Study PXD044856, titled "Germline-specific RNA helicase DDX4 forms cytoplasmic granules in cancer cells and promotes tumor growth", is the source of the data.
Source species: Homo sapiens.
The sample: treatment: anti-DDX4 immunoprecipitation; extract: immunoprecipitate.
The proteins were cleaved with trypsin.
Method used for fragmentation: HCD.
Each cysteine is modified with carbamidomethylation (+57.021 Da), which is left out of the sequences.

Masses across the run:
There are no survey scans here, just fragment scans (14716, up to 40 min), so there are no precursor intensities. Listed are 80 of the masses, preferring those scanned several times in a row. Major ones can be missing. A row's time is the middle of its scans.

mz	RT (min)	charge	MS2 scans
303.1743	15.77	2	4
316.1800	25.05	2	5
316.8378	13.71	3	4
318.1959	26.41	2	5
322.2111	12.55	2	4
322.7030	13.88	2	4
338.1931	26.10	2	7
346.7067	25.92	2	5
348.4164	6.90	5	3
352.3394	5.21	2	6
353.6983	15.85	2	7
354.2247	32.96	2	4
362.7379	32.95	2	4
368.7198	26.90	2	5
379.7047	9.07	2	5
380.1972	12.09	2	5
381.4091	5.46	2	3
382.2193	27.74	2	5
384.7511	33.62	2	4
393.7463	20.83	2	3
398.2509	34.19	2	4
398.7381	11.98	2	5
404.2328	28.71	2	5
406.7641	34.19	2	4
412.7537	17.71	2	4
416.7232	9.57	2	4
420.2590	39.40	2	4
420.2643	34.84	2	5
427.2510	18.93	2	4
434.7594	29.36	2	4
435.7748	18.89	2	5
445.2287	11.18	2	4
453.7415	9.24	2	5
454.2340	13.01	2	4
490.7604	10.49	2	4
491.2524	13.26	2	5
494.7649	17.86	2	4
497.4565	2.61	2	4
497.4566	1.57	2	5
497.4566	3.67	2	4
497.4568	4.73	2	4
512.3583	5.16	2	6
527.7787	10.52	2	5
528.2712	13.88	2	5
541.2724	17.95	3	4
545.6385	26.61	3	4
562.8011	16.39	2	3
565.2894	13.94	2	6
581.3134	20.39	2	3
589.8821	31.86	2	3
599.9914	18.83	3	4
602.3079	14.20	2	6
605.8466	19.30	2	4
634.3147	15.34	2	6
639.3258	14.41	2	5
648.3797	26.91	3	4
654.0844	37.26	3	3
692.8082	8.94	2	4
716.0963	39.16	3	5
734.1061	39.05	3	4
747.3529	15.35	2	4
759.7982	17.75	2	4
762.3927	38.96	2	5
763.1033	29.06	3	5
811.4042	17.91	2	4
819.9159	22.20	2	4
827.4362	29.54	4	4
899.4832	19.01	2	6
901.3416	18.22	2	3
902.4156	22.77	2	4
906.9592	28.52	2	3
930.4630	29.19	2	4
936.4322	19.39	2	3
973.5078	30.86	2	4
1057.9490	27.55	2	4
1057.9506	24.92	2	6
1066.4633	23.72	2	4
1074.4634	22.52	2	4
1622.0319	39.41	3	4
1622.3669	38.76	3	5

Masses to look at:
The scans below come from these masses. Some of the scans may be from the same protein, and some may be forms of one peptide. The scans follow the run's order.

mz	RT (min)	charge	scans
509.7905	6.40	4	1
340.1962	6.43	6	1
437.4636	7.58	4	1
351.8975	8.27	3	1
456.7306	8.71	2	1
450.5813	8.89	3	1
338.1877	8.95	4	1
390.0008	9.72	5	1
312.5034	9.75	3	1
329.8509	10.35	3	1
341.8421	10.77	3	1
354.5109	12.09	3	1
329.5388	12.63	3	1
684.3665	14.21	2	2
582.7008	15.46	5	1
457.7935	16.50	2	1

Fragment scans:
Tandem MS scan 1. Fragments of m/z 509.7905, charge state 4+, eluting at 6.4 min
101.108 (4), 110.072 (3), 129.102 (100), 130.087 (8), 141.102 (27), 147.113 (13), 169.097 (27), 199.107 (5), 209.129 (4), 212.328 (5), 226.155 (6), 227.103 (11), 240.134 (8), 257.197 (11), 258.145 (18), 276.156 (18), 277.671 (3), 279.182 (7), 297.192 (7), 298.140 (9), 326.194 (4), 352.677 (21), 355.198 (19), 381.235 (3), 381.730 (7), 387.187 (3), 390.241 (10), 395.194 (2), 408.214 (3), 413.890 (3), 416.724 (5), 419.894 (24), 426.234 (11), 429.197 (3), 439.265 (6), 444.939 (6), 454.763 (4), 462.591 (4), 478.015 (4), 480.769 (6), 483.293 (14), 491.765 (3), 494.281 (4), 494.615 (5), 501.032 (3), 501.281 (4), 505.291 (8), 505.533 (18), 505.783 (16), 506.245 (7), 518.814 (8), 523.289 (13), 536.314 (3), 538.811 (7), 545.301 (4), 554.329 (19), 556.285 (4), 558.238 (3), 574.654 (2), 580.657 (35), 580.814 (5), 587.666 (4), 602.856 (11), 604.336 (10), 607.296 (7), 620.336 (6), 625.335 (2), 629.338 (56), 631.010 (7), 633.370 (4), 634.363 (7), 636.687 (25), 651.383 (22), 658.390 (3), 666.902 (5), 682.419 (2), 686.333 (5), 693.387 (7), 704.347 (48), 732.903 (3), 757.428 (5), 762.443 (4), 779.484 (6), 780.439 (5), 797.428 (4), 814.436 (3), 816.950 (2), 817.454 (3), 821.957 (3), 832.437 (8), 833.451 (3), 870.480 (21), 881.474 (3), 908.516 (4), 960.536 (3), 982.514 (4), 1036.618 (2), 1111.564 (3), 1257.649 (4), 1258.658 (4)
Potential peptides:
- KPAPEKKPAEKKPTTEEK | 0.99
Protein: Large ribosomal subunit protein uL4 (RPL4, P36578)
Assignments: 101.108 a1, 129.102 y1-H2O, 130.087 y1-NH3, 141.102 internal PA-CO, 147.113 y1, 169.097 internal PA, 199.107 internal PT, 209.129 b2-NH3, 226.155 b2, 227.103 internal PE, 257.197 internal KK, 258.145 y2-H2O, 276.156 y2, 279.182 b3-H2O, 297.192 b3, 298.140 internal APE, 326.194 b6(2+), 352.677 y6(2+), 355.198 internal PEK, 381.235 b7-H2O(2+), 381.730 b7-NH3(2+), 387.187 y3-H2O, 390.241 b7(2+), 395.194 internal PAPE, 408.214 y7-NH3(2+), 416.724 y7(2+), 419.894 y11(3+), 426.234 internal APEK, 429.197 internal PTTE, 444.939 b12(3+), 462.591 y12(3+), 480.769 y8(2+), 483.293 internal PEKK, 505.291 y13(3+), 505.533 precursor-NH3(4+), 505.783 precursor-NH3(4+) M+1, 506.245 y4, 523.289 b5, 538.811 b10(2+), 554.329 internal PAEKK, 558.238 internal PTTEE, 580.657 y15(3+), 580.814 y10(2+), 587.666 b16(3+), 602.856 b11(2+), 604.336 y16(3+), 607.296 y5, 620.336 y11-H2O(2+), 629.338 y11(2+), 633.370 b6-H2O, 636.687 y17(3+), 651.383 b6, 658.390 b12-NH3(2+), 666.902 b12(2+), 686.333 y6-H2O, 693.387 y12(2+), 704.347 y6, 757.428 y13(2+), 779.484 b7, 814.436 y7-H2O, 821.957 y14(2+), 832.437 y7, 870.480 y15(2+), 960.536 y8

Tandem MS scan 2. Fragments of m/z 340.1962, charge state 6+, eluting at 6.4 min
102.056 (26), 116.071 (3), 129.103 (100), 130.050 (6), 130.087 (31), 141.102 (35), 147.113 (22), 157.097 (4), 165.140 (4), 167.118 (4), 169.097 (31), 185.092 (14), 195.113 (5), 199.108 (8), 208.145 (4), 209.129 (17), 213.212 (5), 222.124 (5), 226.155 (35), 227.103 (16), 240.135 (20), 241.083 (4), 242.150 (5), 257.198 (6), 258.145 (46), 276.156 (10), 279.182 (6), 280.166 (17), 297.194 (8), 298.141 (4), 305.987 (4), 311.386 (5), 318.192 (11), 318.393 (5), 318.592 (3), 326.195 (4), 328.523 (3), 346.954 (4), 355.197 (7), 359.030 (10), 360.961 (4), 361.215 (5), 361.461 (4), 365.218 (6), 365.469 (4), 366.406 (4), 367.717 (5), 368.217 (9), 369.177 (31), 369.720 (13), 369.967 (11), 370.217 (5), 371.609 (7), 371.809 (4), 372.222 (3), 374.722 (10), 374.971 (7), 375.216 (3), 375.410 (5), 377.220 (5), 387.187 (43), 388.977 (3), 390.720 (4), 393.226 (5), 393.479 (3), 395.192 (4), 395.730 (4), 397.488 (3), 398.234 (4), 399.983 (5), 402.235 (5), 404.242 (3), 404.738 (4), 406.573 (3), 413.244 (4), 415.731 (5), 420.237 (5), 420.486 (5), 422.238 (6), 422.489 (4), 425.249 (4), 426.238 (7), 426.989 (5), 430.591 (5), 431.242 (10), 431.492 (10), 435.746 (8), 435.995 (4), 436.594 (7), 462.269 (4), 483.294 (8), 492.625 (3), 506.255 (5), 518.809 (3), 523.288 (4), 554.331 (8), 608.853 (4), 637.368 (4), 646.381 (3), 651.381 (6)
Same neutral mass as scan 1, at another charge and at about the same time. Shared peaks include that scan's b2, b3, b5, b6, b6(2+), y1 and y2.
Potential peptides:
- KPAPEKKPAEKKPTTEEK | 0.90
Protein: Large ribosomal subunit protein uL4 (RPL4, P36578)
Assignments: 102.056 E immonium, 129.103 y1-H2O, 130.087 y1-NH3, 147.113 y1, 208.145 b2-H2O, 209.129 b2-NH3, 226.155 b2, 258.145 y2-H2O, 276.156 y2, 279.182 b3-H2O, 280.166 b3-NH3, 297.194 b3, 298.141 internal APE, 326.195 b6(2+), 355.197 internal PEK, 377.220 b4-NH3, 387.187 y3-H2O, 395.192 internal PAPE, 426.238 internal APEK, 483.294 internal PEKK, 523.288 b5, 554.331 internal PAEKK, 651.381 b6

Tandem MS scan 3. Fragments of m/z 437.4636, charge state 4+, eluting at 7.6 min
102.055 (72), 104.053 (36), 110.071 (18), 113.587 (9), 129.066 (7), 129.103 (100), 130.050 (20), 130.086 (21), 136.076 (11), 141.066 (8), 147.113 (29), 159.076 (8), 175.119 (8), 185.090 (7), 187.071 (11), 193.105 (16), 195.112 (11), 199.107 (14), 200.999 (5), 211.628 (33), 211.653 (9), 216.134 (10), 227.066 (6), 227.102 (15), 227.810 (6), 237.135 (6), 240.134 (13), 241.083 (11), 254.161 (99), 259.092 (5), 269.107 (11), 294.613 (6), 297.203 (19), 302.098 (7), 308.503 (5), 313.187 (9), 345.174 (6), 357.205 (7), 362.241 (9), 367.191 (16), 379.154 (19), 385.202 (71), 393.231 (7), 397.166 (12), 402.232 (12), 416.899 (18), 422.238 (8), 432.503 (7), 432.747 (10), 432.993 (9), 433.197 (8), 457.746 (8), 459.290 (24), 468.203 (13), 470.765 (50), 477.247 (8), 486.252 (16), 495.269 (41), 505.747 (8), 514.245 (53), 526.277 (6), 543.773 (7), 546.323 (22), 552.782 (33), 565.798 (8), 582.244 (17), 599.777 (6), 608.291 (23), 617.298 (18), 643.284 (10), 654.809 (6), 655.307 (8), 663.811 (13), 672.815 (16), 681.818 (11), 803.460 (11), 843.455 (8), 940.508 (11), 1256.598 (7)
Potential peptides:
- RPMEEDGEEKSPSKK | 0.99
Protein: Interleukin enhancer-binding factor 3 (ILF3, Q12906)
Assignments: 102.055 E immonium, 104.053 M immonium, 129.103 y1-H2O, 130.086 y1-NH3, 147.113 y1, 159.076 internal GE-CO, 185.090 internal SP, 187.071 internal GE, 193.105 b3(2+), 216.134 internal KS, 237.135 b2-NH3, 241.083 internal EE-H2O, 254.161 b2, 259.092 internal EE, 302.098 internal EDG, 313.187 internal KSP, 357.205 a3, 362.241 y3, 367.191 b3-H2O, 385.202 b3, 393.231 y7-H2O(2+), 402.232 y7(2+), 457.746 y8-H2O(2+), 459.290 y4, 486.252 y9-H2O(2+), 495.269 y9(2+), 514.245 b4, 543.773 y10-H2O(2+), 546.323 y5, 552.782 y10(2+), 608.291 y11-H2O(2+), 617.298 y11(2+), 643.284 b5, 672.815 y12-H2O(2+), 681.818 y12(2+), 803.460 y7

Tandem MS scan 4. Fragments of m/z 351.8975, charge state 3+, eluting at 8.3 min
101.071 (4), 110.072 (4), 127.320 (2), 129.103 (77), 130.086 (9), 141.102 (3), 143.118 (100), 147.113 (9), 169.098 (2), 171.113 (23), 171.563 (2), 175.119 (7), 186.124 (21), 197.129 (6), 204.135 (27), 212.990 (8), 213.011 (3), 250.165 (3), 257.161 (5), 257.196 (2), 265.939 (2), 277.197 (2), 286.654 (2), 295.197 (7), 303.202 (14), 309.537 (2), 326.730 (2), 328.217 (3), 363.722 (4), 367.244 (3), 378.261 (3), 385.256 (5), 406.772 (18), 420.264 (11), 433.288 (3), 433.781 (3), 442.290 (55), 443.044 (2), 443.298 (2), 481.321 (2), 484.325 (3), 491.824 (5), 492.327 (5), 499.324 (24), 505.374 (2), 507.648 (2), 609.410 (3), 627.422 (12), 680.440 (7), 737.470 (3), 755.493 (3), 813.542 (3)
Potential peptides:
- AVAGKKPVVGK | 0.99
Protein: Large ribosomal subunit protein uL4 (RPL4, P36578)
Assignments: 129.103 y1-H2O, 130.086 y1-NH3, 143.118 a2, 147.113 y1, 171.113 b2, 186.124 y2-H2O, 197.129 internal PV, 204.135 y2, 250.165 y5(2+), 257.161 internal AGK, 257.196 internal KK, 295.197 y9(3+), 303.202 y3, 328.217 y10(3+), 378.261 y7(2+), 385.256 internal AGKK, 406.772 y8(2+), 433.781 y9-NH3(2+), 442.290 y9(2+), 491.824 y10(2+), 492.327 y10(2+) M+1, 499.324 y5, 627.422 y6

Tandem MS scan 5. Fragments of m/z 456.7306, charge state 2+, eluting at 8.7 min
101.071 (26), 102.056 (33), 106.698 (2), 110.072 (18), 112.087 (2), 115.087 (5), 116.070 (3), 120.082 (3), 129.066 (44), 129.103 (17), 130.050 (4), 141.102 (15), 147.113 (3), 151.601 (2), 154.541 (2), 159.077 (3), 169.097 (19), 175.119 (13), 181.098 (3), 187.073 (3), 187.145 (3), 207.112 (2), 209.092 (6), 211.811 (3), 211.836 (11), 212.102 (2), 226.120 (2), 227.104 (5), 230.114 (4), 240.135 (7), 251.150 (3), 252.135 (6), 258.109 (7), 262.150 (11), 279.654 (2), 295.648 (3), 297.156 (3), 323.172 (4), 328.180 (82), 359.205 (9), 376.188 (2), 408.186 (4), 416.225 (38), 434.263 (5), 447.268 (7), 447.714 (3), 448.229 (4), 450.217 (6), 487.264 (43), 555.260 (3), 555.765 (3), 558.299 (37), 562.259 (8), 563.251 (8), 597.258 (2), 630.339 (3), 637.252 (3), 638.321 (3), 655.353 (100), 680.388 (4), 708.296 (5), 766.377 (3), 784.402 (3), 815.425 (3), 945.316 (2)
Potential peptides:
- GAEPAAGPSR | 0.99
Protein: Rab11 family-interacting protein 5 (RAB11FIP5, Q9BXF6)
Assignments: 101.071 a2, 102.056 E immonium, 112.087 R-NH3 immonium, 129.066 b2, 141.102 internal PA-CO, 169.097 internal PA, 175.119 y1, 209.092 internal EP-H2O, 226.120 internal AGP, 227.104 internal EP, 230.114 a3, 240.135 internal PAA, 258.109 b3, 262.150 y2, 279.654 y6(2+), 297.156 internal PAAG, 328.180 y7(2+), 359.205 y3, 408.186 b5-H2O, 416.225 y4, 487.264 y5, 558.299 y6, 638.321 y7-NH3, 655.353 y7, 784.402 y8

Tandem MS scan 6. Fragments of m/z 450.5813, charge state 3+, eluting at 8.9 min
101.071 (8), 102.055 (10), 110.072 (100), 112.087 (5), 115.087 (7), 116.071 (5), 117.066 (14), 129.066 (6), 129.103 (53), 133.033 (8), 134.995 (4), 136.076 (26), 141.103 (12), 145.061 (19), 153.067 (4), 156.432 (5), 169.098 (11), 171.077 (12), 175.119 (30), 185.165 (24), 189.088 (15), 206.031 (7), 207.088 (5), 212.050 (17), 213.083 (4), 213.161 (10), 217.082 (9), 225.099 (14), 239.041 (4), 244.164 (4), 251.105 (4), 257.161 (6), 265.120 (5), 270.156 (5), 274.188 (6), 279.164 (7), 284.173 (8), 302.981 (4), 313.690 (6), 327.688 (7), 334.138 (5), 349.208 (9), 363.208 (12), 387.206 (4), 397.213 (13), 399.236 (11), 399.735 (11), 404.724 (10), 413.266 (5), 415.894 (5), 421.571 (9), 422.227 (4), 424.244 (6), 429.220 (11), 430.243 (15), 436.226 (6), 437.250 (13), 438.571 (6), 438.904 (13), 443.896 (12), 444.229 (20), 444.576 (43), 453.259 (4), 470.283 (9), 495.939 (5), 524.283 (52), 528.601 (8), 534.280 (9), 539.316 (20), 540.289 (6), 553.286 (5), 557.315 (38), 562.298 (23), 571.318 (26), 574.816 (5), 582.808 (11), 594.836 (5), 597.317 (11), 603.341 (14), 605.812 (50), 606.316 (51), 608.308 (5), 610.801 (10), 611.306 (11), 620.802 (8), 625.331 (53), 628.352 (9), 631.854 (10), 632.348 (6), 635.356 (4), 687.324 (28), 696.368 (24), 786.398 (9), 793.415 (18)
Potential peptides:
- SGQRKPATSYVR | 0.99
Protein: Large ribosomal subunit protein eL28 (RPL28, P46779)
Assignments: 101.071 Q immonium, 112.087 R-NH3 immonium, 117.066 a2, 136.076 Y immonium, 145.061 b2, 175.119 y1, 257.161 y2-NH3, 270.156 b5-H2O(2+), 274.188 y2, 279.164 b5(2+), 327.688 b6(2+), 363.208 b7(2+), 397.213 y7(2+), 404.724 b8-H2O(2+), 421.571 y11(3+), 429.220 b4, 437.250 y3, 444.576 precursor-H2O(3+), 470.283 internal GQRK, 524.283 y4, 539.316 y9(2+), 540.289 b5-NH3, 557.315 b5, 594.836 y10-NH3(2+), 603.341 y10(2+), 608.308 y5-NH3, 625.331 y5, 631.854 y11(2+), 696.368 y6, 793.415 y7

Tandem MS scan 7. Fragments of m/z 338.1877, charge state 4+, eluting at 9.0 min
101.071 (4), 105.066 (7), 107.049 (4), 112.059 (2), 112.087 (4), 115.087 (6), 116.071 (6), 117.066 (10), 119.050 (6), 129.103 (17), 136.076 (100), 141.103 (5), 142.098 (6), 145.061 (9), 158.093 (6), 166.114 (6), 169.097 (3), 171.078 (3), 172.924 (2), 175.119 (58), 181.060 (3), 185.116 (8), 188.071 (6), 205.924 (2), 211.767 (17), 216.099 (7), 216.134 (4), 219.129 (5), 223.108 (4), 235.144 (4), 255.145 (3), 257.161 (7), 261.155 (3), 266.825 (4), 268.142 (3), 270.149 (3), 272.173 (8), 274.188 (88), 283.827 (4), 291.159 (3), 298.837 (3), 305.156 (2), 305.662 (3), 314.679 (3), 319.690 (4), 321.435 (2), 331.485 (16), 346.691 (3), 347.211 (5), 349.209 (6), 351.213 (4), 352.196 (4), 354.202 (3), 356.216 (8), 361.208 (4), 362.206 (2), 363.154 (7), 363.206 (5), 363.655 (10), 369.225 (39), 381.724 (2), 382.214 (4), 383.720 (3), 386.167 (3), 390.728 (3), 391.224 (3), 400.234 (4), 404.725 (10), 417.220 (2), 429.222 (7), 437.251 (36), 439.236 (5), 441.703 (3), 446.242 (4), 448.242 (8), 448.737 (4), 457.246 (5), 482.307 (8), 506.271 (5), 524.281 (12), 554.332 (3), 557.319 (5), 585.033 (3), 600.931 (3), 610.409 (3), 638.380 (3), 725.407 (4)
Same neutral mass as scan 6, at another charge and at about the same time. Shared peaks include that scan's b2, b4, b5, b7(2+), y1, y2, y3 and y4.
Potential peptides:
- SGQRKPATSYVR | 0.99
Protein: Large ribosomal subunit protein eL28 (RPL28, P46779)
Assignments: 101.071 Q immonium, 112.087 R-NH3 immonium, 117.066 a2, 136.076 Y immonium, 141.103 internal PA-CO, 145.061 b2, 158.093 y1-NH3, 169.097 internal PA, 175.119 y1, 219.129 y3(2+), 257.161 y2-NH3, 274.188 y2, 354.202 b7-H2O(2+), 363.206 b7(2+), 404.725 b8-H2O(2+), 429.222 b4, 437.251 y3, 448.242 b9-H2O(2+), 448.737 b9-NH3(2+), 457.246 b9(2+), 506.271 y4-H2O, 524.281 y4, 557.319 b5, 725.407 b7

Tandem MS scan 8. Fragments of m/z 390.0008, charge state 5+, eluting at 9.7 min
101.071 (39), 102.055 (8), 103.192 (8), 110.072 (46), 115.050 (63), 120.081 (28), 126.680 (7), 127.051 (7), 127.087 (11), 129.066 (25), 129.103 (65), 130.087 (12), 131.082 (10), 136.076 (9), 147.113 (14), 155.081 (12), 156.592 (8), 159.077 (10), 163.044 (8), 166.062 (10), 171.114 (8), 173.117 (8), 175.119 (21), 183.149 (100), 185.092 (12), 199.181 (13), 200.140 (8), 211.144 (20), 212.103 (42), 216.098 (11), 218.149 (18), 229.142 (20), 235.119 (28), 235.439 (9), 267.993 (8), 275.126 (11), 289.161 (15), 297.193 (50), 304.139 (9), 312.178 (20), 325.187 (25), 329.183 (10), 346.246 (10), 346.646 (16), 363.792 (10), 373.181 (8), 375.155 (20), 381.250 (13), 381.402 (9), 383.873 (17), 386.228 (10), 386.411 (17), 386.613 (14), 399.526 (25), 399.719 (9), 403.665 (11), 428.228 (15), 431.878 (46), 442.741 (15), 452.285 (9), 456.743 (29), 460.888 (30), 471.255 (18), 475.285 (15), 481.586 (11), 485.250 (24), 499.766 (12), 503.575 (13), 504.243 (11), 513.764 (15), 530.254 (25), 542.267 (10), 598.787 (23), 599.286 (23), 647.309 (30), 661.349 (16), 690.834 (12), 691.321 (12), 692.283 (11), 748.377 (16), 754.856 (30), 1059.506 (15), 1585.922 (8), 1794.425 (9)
Potential peptides:
- GGPILGASPHHSSSGEEKAK | 0.99
Protein: Rab11 family-interacting protein 5 (RAB11FIP5, Q9BXF6)
Assignments: 102.055 E immonium, 110.072 H immonium, 115.050 b2, 129.103 y1-H2O, 130.087 y1-NH3, 147.113 y1, 200.140 y2-H2O, 212.103 b3, 216.098 internal GAS, 218.149 y2, 229.142 y4-H2O(2+), 297.193 a4, 325.187 b4, 329.183 internal EKA, 346.246 y3, 381.250 internal GPIL, 399.526 y11(3+), 431.878 y12(3+), 452.285 internal PILGA, 460.888 y13(3+), 475.285 y4, 503.575 y15(3+), 530.254 y10(2+), 598.787 y11(2+), 599.286 y11(2+) M+1, 647.309 y12(2+), 661.349 y6, 690.834 y13(2+), 748.377 y7, 754.856 y15(2+), 1059.506 y10

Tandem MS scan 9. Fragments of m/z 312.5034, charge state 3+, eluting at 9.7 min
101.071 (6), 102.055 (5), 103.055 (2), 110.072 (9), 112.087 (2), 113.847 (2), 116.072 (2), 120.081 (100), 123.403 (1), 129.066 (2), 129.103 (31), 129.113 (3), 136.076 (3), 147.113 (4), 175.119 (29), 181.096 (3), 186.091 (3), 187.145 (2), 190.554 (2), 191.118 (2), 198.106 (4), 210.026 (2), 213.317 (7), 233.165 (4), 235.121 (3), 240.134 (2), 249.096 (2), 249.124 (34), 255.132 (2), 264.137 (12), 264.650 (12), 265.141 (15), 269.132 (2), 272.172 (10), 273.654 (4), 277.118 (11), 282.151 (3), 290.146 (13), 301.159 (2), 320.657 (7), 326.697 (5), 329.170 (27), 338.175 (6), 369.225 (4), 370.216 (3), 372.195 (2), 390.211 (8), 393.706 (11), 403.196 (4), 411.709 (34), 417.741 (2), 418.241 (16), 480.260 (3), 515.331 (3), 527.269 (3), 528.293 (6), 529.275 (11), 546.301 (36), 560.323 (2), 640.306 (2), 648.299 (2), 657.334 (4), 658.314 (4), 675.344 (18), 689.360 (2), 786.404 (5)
Potential peptides:
- IFEQKDR | 0.99
Protein: Eukaryotic translation initiation factor 3 subunit B (EIF3B, P55884)
Assignments: 101.071 Q immonium, 102.055 E immonium, 112.087 R-NH3 immonium, 120.081 F immonium, 129.113 R immonium, 175.119 y1, 233.165 a2, 249.124 internal FE-CO, 264.650 y4-H2O(2+), 265.141 y4-NH3(2+), 273.654 y4(2+), 277.118 internal FE, 290.146 y2, 329.170 y5-H2O(2+), 338.175 y5(2+), 372.195 b3-H2O, 403.196 y6-NH3(2+), 411.709 y6(2+), 418.241 y3, 528.293 y4-H2O, 529.275 y4-NH3, 546.301 y4, 657.334 y5-H2O, 658.314 y5-NH3, 675.344 y5

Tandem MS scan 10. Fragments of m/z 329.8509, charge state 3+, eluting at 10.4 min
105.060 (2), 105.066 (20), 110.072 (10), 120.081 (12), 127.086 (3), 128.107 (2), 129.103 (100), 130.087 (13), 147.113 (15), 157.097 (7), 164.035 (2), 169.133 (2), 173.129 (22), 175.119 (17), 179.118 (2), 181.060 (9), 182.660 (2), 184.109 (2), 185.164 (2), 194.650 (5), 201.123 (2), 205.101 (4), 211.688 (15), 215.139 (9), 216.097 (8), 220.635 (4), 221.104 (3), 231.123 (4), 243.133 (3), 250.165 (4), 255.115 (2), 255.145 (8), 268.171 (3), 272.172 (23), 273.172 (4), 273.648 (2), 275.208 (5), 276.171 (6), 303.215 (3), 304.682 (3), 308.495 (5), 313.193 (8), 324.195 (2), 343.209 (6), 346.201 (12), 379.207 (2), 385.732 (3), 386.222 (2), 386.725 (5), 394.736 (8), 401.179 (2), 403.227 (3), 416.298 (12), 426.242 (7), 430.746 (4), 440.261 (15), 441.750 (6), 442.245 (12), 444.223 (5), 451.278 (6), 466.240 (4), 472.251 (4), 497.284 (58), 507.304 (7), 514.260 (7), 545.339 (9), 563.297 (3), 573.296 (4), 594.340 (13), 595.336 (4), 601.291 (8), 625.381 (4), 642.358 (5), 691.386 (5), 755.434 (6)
Potential peptides:
- SQFKGPAPR | 0.99
Protein: Actin-related protein 2/3 complex subunit 3 (ARPC3, O15145)
Assignments: 120.081 F immonium, 175.119 y1, 216.097 b2, 220.635 y4(2+), 255.145 y2-NH3, 272.172 y2, 304.682 y6-NH3(2+), 313.193 y6(2+), 343.209 y3, 386.725 y7(2+), 440.261 y4, 442.245 y8-NH3(2+), 497.284 y5, 625.381 y6

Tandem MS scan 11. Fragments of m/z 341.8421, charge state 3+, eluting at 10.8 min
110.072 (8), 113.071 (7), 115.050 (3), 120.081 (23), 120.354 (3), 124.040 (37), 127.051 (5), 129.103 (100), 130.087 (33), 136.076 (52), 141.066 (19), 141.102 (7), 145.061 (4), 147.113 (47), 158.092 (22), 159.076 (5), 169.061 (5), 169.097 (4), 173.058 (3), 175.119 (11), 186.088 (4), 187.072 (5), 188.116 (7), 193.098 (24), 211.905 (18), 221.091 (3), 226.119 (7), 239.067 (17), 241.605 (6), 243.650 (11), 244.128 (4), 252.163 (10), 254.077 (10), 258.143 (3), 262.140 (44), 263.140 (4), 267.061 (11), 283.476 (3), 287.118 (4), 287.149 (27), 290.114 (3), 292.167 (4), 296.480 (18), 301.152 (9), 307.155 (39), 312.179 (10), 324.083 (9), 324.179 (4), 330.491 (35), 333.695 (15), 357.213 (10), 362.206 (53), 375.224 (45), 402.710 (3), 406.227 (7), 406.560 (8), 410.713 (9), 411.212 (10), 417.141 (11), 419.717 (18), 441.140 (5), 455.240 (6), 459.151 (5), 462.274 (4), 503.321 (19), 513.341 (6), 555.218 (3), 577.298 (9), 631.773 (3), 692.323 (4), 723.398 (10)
Potential peptides:
- NADGYKLDK | 0.99
Protein: Eukaryotic translation initiation factor 3 subunit B (EIF3B, P55884)
Assignments: 129.103 y1-H2O, 130.087 y1-NH3, 136.076 Y immonium, 147.113 y1, 158.092 a2, 159.076 internal AD-CO, 169.061 b2-NH3, 186.088 b2, 187.072 internal AD, 188.116 y3(2+), 193.098 internal GY-CO, 221.091 internal GY, 243.650 y4-NH3(2+), 244.128 y2-H2O, 252.163 y4(2+), 262.140 y2, 292.167 internal YK, 333.695 y5(2+), 357.213 y3-H2O, 362.206 y6(2+), 375.224 y3, 410.713 y7-H2O(2+), 419.717 y7(2+), 455.240 y8(2+), 462.274 internal GYKL, 503.321 y4, 723.398 y6

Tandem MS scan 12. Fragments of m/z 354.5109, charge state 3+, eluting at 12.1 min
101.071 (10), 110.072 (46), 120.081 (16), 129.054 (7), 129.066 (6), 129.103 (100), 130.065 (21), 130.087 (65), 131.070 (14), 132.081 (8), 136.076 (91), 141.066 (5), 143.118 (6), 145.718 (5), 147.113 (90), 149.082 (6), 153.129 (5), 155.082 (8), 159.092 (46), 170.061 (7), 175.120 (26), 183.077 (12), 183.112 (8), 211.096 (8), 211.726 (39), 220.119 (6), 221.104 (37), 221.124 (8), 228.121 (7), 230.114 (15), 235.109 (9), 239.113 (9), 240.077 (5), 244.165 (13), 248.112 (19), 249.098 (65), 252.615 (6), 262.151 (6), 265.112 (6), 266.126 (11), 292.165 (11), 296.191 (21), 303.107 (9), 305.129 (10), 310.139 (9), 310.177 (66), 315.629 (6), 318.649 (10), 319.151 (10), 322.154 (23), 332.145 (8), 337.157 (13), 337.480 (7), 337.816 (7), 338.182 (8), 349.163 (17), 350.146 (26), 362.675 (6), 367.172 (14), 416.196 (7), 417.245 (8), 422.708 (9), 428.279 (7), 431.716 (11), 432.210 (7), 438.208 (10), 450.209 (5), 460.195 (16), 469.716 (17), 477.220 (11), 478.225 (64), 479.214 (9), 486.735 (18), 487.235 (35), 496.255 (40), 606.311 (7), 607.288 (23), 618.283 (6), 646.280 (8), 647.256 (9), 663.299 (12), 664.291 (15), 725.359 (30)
Potential peptides:
- AQHTQWYK | 0.99
Protein: Rab11 family-interacting protein 5 (RAB11FIP5, Q9BXF6)
Assignments: 101.071 Q immonium, 110.072 H immonium, 129.103 y1-H2O, 130.087 y1-NH3, 136.076 Y immonium, 147.113 y1, 159.092 W immonium, 183.077 b2-NH3, 211.096 b4-NH3(2+), 221.104 internal HT-H2O, 230.114 internal TQ, 239.113 internal HT, 266.126 internal QH, 292.165 y2-H2O, 310.177 y2, 319.151 b3-H2O, 337.157 b3, 349.163 internal QHT-H2O, 367.172 internal QHT, 422.708 y6-H2O(2+), 431.716 y6(2+), 438.208 b4, 486.735 y7-H2O(2+), 487.235 y7-NH3(2+), 496.255 y3, 607.288 y4-NH3, 725.359 y5

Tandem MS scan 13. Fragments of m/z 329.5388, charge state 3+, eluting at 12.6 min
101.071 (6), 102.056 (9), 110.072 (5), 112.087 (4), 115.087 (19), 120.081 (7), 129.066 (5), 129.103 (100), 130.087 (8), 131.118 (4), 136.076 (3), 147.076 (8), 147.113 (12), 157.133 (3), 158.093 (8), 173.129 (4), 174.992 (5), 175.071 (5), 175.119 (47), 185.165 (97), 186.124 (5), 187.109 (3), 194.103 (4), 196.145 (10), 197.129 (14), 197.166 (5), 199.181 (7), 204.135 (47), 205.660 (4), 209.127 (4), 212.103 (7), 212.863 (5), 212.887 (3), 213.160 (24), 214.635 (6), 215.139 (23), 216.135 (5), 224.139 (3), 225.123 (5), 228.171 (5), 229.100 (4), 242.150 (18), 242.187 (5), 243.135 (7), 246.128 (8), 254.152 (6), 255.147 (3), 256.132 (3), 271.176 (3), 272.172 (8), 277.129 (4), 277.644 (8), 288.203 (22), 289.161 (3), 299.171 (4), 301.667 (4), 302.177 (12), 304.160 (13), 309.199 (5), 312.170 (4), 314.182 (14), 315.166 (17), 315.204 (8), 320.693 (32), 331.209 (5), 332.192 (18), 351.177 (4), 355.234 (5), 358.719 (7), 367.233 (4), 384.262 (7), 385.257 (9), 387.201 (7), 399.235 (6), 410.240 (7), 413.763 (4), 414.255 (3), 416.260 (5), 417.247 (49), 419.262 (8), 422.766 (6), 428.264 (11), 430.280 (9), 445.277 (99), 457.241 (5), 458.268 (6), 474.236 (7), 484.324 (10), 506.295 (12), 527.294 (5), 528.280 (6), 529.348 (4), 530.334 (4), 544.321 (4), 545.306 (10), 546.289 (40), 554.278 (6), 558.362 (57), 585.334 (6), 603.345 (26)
Potential peptides:
- [Carbamyl]-VKLPSGSKK | 0.35
- other | 0.65
Protein: Large ribosomal subunit protein uL2 (RPL8, P62917), if the peptide is right
Assignments: 115.087 a1, 129.103 y1-H2O, 130.087 y1-NH3, 147.113 y1, 254.152 b2-NH3, 271.176 b2, 302.177 y6(2+), 358.719 y7(2+), 367.233 b3-NH3, 384.262 b3, 413.763 y8-H2O(2+), 414.255 y8-NH3(2+), 419.262 y4, 422.766 y8(2+), 506.295 y5, 585.334 y6-H2O, 603.345 y6

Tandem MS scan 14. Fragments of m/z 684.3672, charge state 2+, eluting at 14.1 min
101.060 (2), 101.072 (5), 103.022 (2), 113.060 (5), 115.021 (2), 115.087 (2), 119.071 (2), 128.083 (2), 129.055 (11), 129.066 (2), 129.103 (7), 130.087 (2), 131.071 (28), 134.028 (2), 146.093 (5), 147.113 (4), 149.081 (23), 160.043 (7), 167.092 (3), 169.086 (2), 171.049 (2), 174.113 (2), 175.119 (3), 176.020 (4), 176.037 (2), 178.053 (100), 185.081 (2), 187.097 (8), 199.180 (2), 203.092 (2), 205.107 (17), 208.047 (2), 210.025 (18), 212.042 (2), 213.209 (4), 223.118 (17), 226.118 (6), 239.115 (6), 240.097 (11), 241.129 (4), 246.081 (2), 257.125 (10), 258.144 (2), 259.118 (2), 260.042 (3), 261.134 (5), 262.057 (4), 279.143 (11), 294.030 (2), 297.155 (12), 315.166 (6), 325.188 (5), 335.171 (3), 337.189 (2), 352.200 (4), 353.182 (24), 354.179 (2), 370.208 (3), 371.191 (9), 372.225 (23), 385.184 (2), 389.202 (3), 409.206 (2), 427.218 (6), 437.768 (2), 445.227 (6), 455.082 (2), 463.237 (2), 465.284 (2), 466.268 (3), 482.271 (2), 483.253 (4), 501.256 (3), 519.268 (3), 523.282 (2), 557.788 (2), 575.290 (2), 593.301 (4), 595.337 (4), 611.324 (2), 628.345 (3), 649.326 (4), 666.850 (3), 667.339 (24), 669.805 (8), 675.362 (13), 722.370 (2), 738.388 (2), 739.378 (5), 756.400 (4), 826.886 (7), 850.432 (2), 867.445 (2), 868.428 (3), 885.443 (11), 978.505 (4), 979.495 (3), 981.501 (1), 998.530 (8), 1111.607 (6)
Potential peptides:
- QQLLEQQQPQK | 0.99
Protein: SR-related and CTD-associated factor 8 (SCAF8, Q9UPN6)
Assignments: 101.072 a1, 129.103 y1-H2O, 130.087 y1-NH3, 147.113 y1, 239.115 b2-H2O, 240.097 b2-NH3, 257.125 b2, 258.144 y2-NH3, 352.200 b3-H2O, 353.182 b3-NH3, 354.179 internal QQP, 370.208 b3, 371.191 internal LEQ, 372.225 y3, 385.184 internal QQQ, 465.284 b4-H2O, 466.268 b4-NH3, 482.271 y4-H2O, 483.253 y4-NH3, 628.345 y5, 675.362 precursor-H2O(2+), 739.378 y6-NH3, 756.400 y6, 885.443 y7, 978.505 b8-H2O, 981.501 y8-NH3, 998.530 y8, 1111.607 y9

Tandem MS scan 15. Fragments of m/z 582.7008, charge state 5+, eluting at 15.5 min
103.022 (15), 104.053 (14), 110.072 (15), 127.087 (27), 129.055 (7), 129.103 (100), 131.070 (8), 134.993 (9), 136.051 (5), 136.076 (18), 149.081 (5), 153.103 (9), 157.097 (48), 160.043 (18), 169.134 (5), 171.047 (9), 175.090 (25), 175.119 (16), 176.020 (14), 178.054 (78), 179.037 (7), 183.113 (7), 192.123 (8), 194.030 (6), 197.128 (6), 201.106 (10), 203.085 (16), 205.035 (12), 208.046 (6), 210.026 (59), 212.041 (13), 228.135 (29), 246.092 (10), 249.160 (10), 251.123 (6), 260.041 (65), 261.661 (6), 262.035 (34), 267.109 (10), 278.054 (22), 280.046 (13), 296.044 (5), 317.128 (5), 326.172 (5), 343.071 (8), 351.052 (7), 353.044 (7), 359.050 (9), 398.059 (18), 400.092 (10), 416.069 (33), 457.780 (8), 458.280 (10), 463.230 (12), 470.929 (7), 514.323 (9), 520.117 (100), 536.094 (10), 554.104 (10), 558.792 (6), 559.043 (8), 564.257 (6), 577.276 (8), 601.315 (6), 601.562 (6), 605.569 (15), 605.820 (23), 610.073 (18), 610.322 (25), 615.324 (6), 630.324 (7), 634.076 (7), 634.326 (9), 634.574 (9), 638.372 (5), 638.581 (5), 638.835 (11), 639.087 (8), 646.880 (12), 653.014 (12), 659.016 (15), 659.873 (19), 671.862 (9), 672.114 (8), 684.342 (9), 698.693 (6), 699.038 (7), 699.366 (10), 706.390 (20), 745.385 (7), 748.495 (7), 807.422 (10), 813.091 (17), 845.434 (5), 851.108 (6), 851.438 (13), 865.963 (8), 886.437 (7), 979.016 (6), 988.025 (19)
Potential peptides:
- GVAMNPVEHPFGGGNH[Oxidation]QHIGKPSTIRR | 0.20
- GVAMNPVEHP[Oxidation]FGGGNHQHIGKPSTIRR | 0.10
- other | 0.70
Too few site-determining ions to place the modification firmly.
Protein: Large ribosomal subunit protein uL2 (RPL8, P62917), if the peptide is right
Assignments (top candidate): 104.053 M immonium, 110.072 H immonium, 129.103 a2, 157.097 b2, 175.119 y1, 228.135 b3, 317.128 internal AMN, 326.172 internal PVE, 457.780 y8(2+), 463.230 internal PVEH, 514.323 y9(2+), 638.372 y11-NH3(2+), 646.880 y11(2+), 659.016 y18(3+), 813.091 y22(3+), 851.108 y23(3+), 851.438 y23(3+) M+1, 865.963 y16(2+), 979.016 y18-H2O(2+), 988.025 y18(2+)

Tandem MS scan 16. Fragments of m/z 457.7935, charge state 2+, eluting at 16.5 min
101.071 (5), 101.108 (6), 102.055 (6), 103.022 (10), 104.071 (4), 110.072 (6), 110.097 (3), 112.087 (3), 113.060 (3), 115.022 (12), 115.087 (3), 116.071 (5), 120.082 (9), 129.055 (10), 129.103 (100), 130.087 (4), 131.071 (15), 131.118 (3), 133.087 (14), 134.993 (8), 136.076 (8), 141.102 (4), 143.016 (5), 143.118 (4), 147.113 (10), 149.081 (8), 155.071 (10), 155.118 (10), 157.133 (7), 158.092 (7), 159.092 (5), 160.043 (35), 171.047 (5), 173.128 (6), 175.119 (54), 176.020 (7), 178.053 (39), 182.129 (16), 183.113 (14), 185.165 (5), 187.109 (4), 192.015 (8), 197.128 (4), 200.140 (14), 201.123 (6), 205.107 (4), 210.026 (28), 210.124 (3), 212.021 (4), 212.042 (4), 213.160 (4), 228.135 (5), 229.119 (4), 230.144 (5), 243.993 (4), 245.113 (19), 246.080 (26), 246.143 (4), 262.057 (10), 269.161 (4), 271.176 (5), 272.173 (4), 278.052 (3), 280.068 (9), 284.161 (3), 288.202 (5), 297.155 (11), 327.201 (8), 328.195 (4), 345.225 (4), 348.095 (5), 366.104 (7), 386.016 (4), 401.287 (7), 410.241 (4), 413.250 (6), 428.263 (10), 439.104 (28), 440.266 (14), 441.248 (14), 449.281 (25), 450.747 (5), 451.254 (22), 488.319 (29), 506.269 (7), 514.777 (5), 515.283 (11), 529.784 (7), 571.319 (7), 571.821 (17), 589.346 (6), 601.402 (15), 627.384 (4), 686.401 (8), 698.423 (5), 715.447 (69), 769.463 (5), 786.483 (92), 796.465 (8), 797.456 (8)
Potential peptides: no peptide assigned

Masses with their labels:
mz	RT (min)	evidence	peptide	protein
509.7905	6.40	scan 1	KPAPEKKPAEKKPTTEEK	RPL4
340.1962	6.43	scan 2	KPAPEKKPAEKKPTTEEK	RPL4
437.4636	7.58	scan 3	RPMEEDGEEKSPSKK	ILF3
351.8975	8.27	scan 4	AVAGKKPVVGK	RPL4
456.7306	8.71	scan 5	GAEPAAGPSR	RAB11FIP5
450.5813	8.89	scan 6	SGQRKPATSYVR	RPL28
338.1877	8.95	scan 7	SGQRKPATSYVR	RPL28
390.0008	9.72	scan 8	GGPILGASPHHSSSGEEKAK	RAB11FIP5
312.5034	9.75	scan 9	IFEQKDR	EIF3B
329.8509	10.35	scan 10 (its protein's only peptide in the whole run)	SQFKGPAPR	ARPC3 (rests on one peptide)
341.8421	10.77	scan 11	NADGYKLDK	EIF3B
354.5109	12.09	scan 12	AQHTQWYK	RAB11FIP5
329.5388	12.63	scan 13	[Carbamyl]-VKLPSGSKK (only a guess)	RPL8, if the peptide is right
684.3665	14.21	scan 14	QQLLEQQQPQK	SCAF8
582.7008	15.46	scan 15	GVAMNPVEHPFGGGNH[Oxidation]QHIGKPSTIRR (only a guess)	RPL8, if the peptide is right
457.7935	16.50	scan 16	not assigned	-

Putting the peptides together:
- Scans 1, 2 and 4: 2 peptides of Large ribosomal subunit protein uL4 (RPL4, P36578). These scans cover residues 370-380 and 406-423 of its 427 residues.
- Scans 5, 8 and 12: 3 peptides of Rab11 family-interacting protein 5 (RAB11FIP5, Q9BXF6). These scans cover residues 6-15, 140-147 and 487-506 of its 653 residues.
- Scans 9 and 11: 2 peptides of Eukaryotic translation initiation factor 3 subunit B (EIF3B, P55884). These scans cover residues 249-257 and 730-736 of its 814 residues.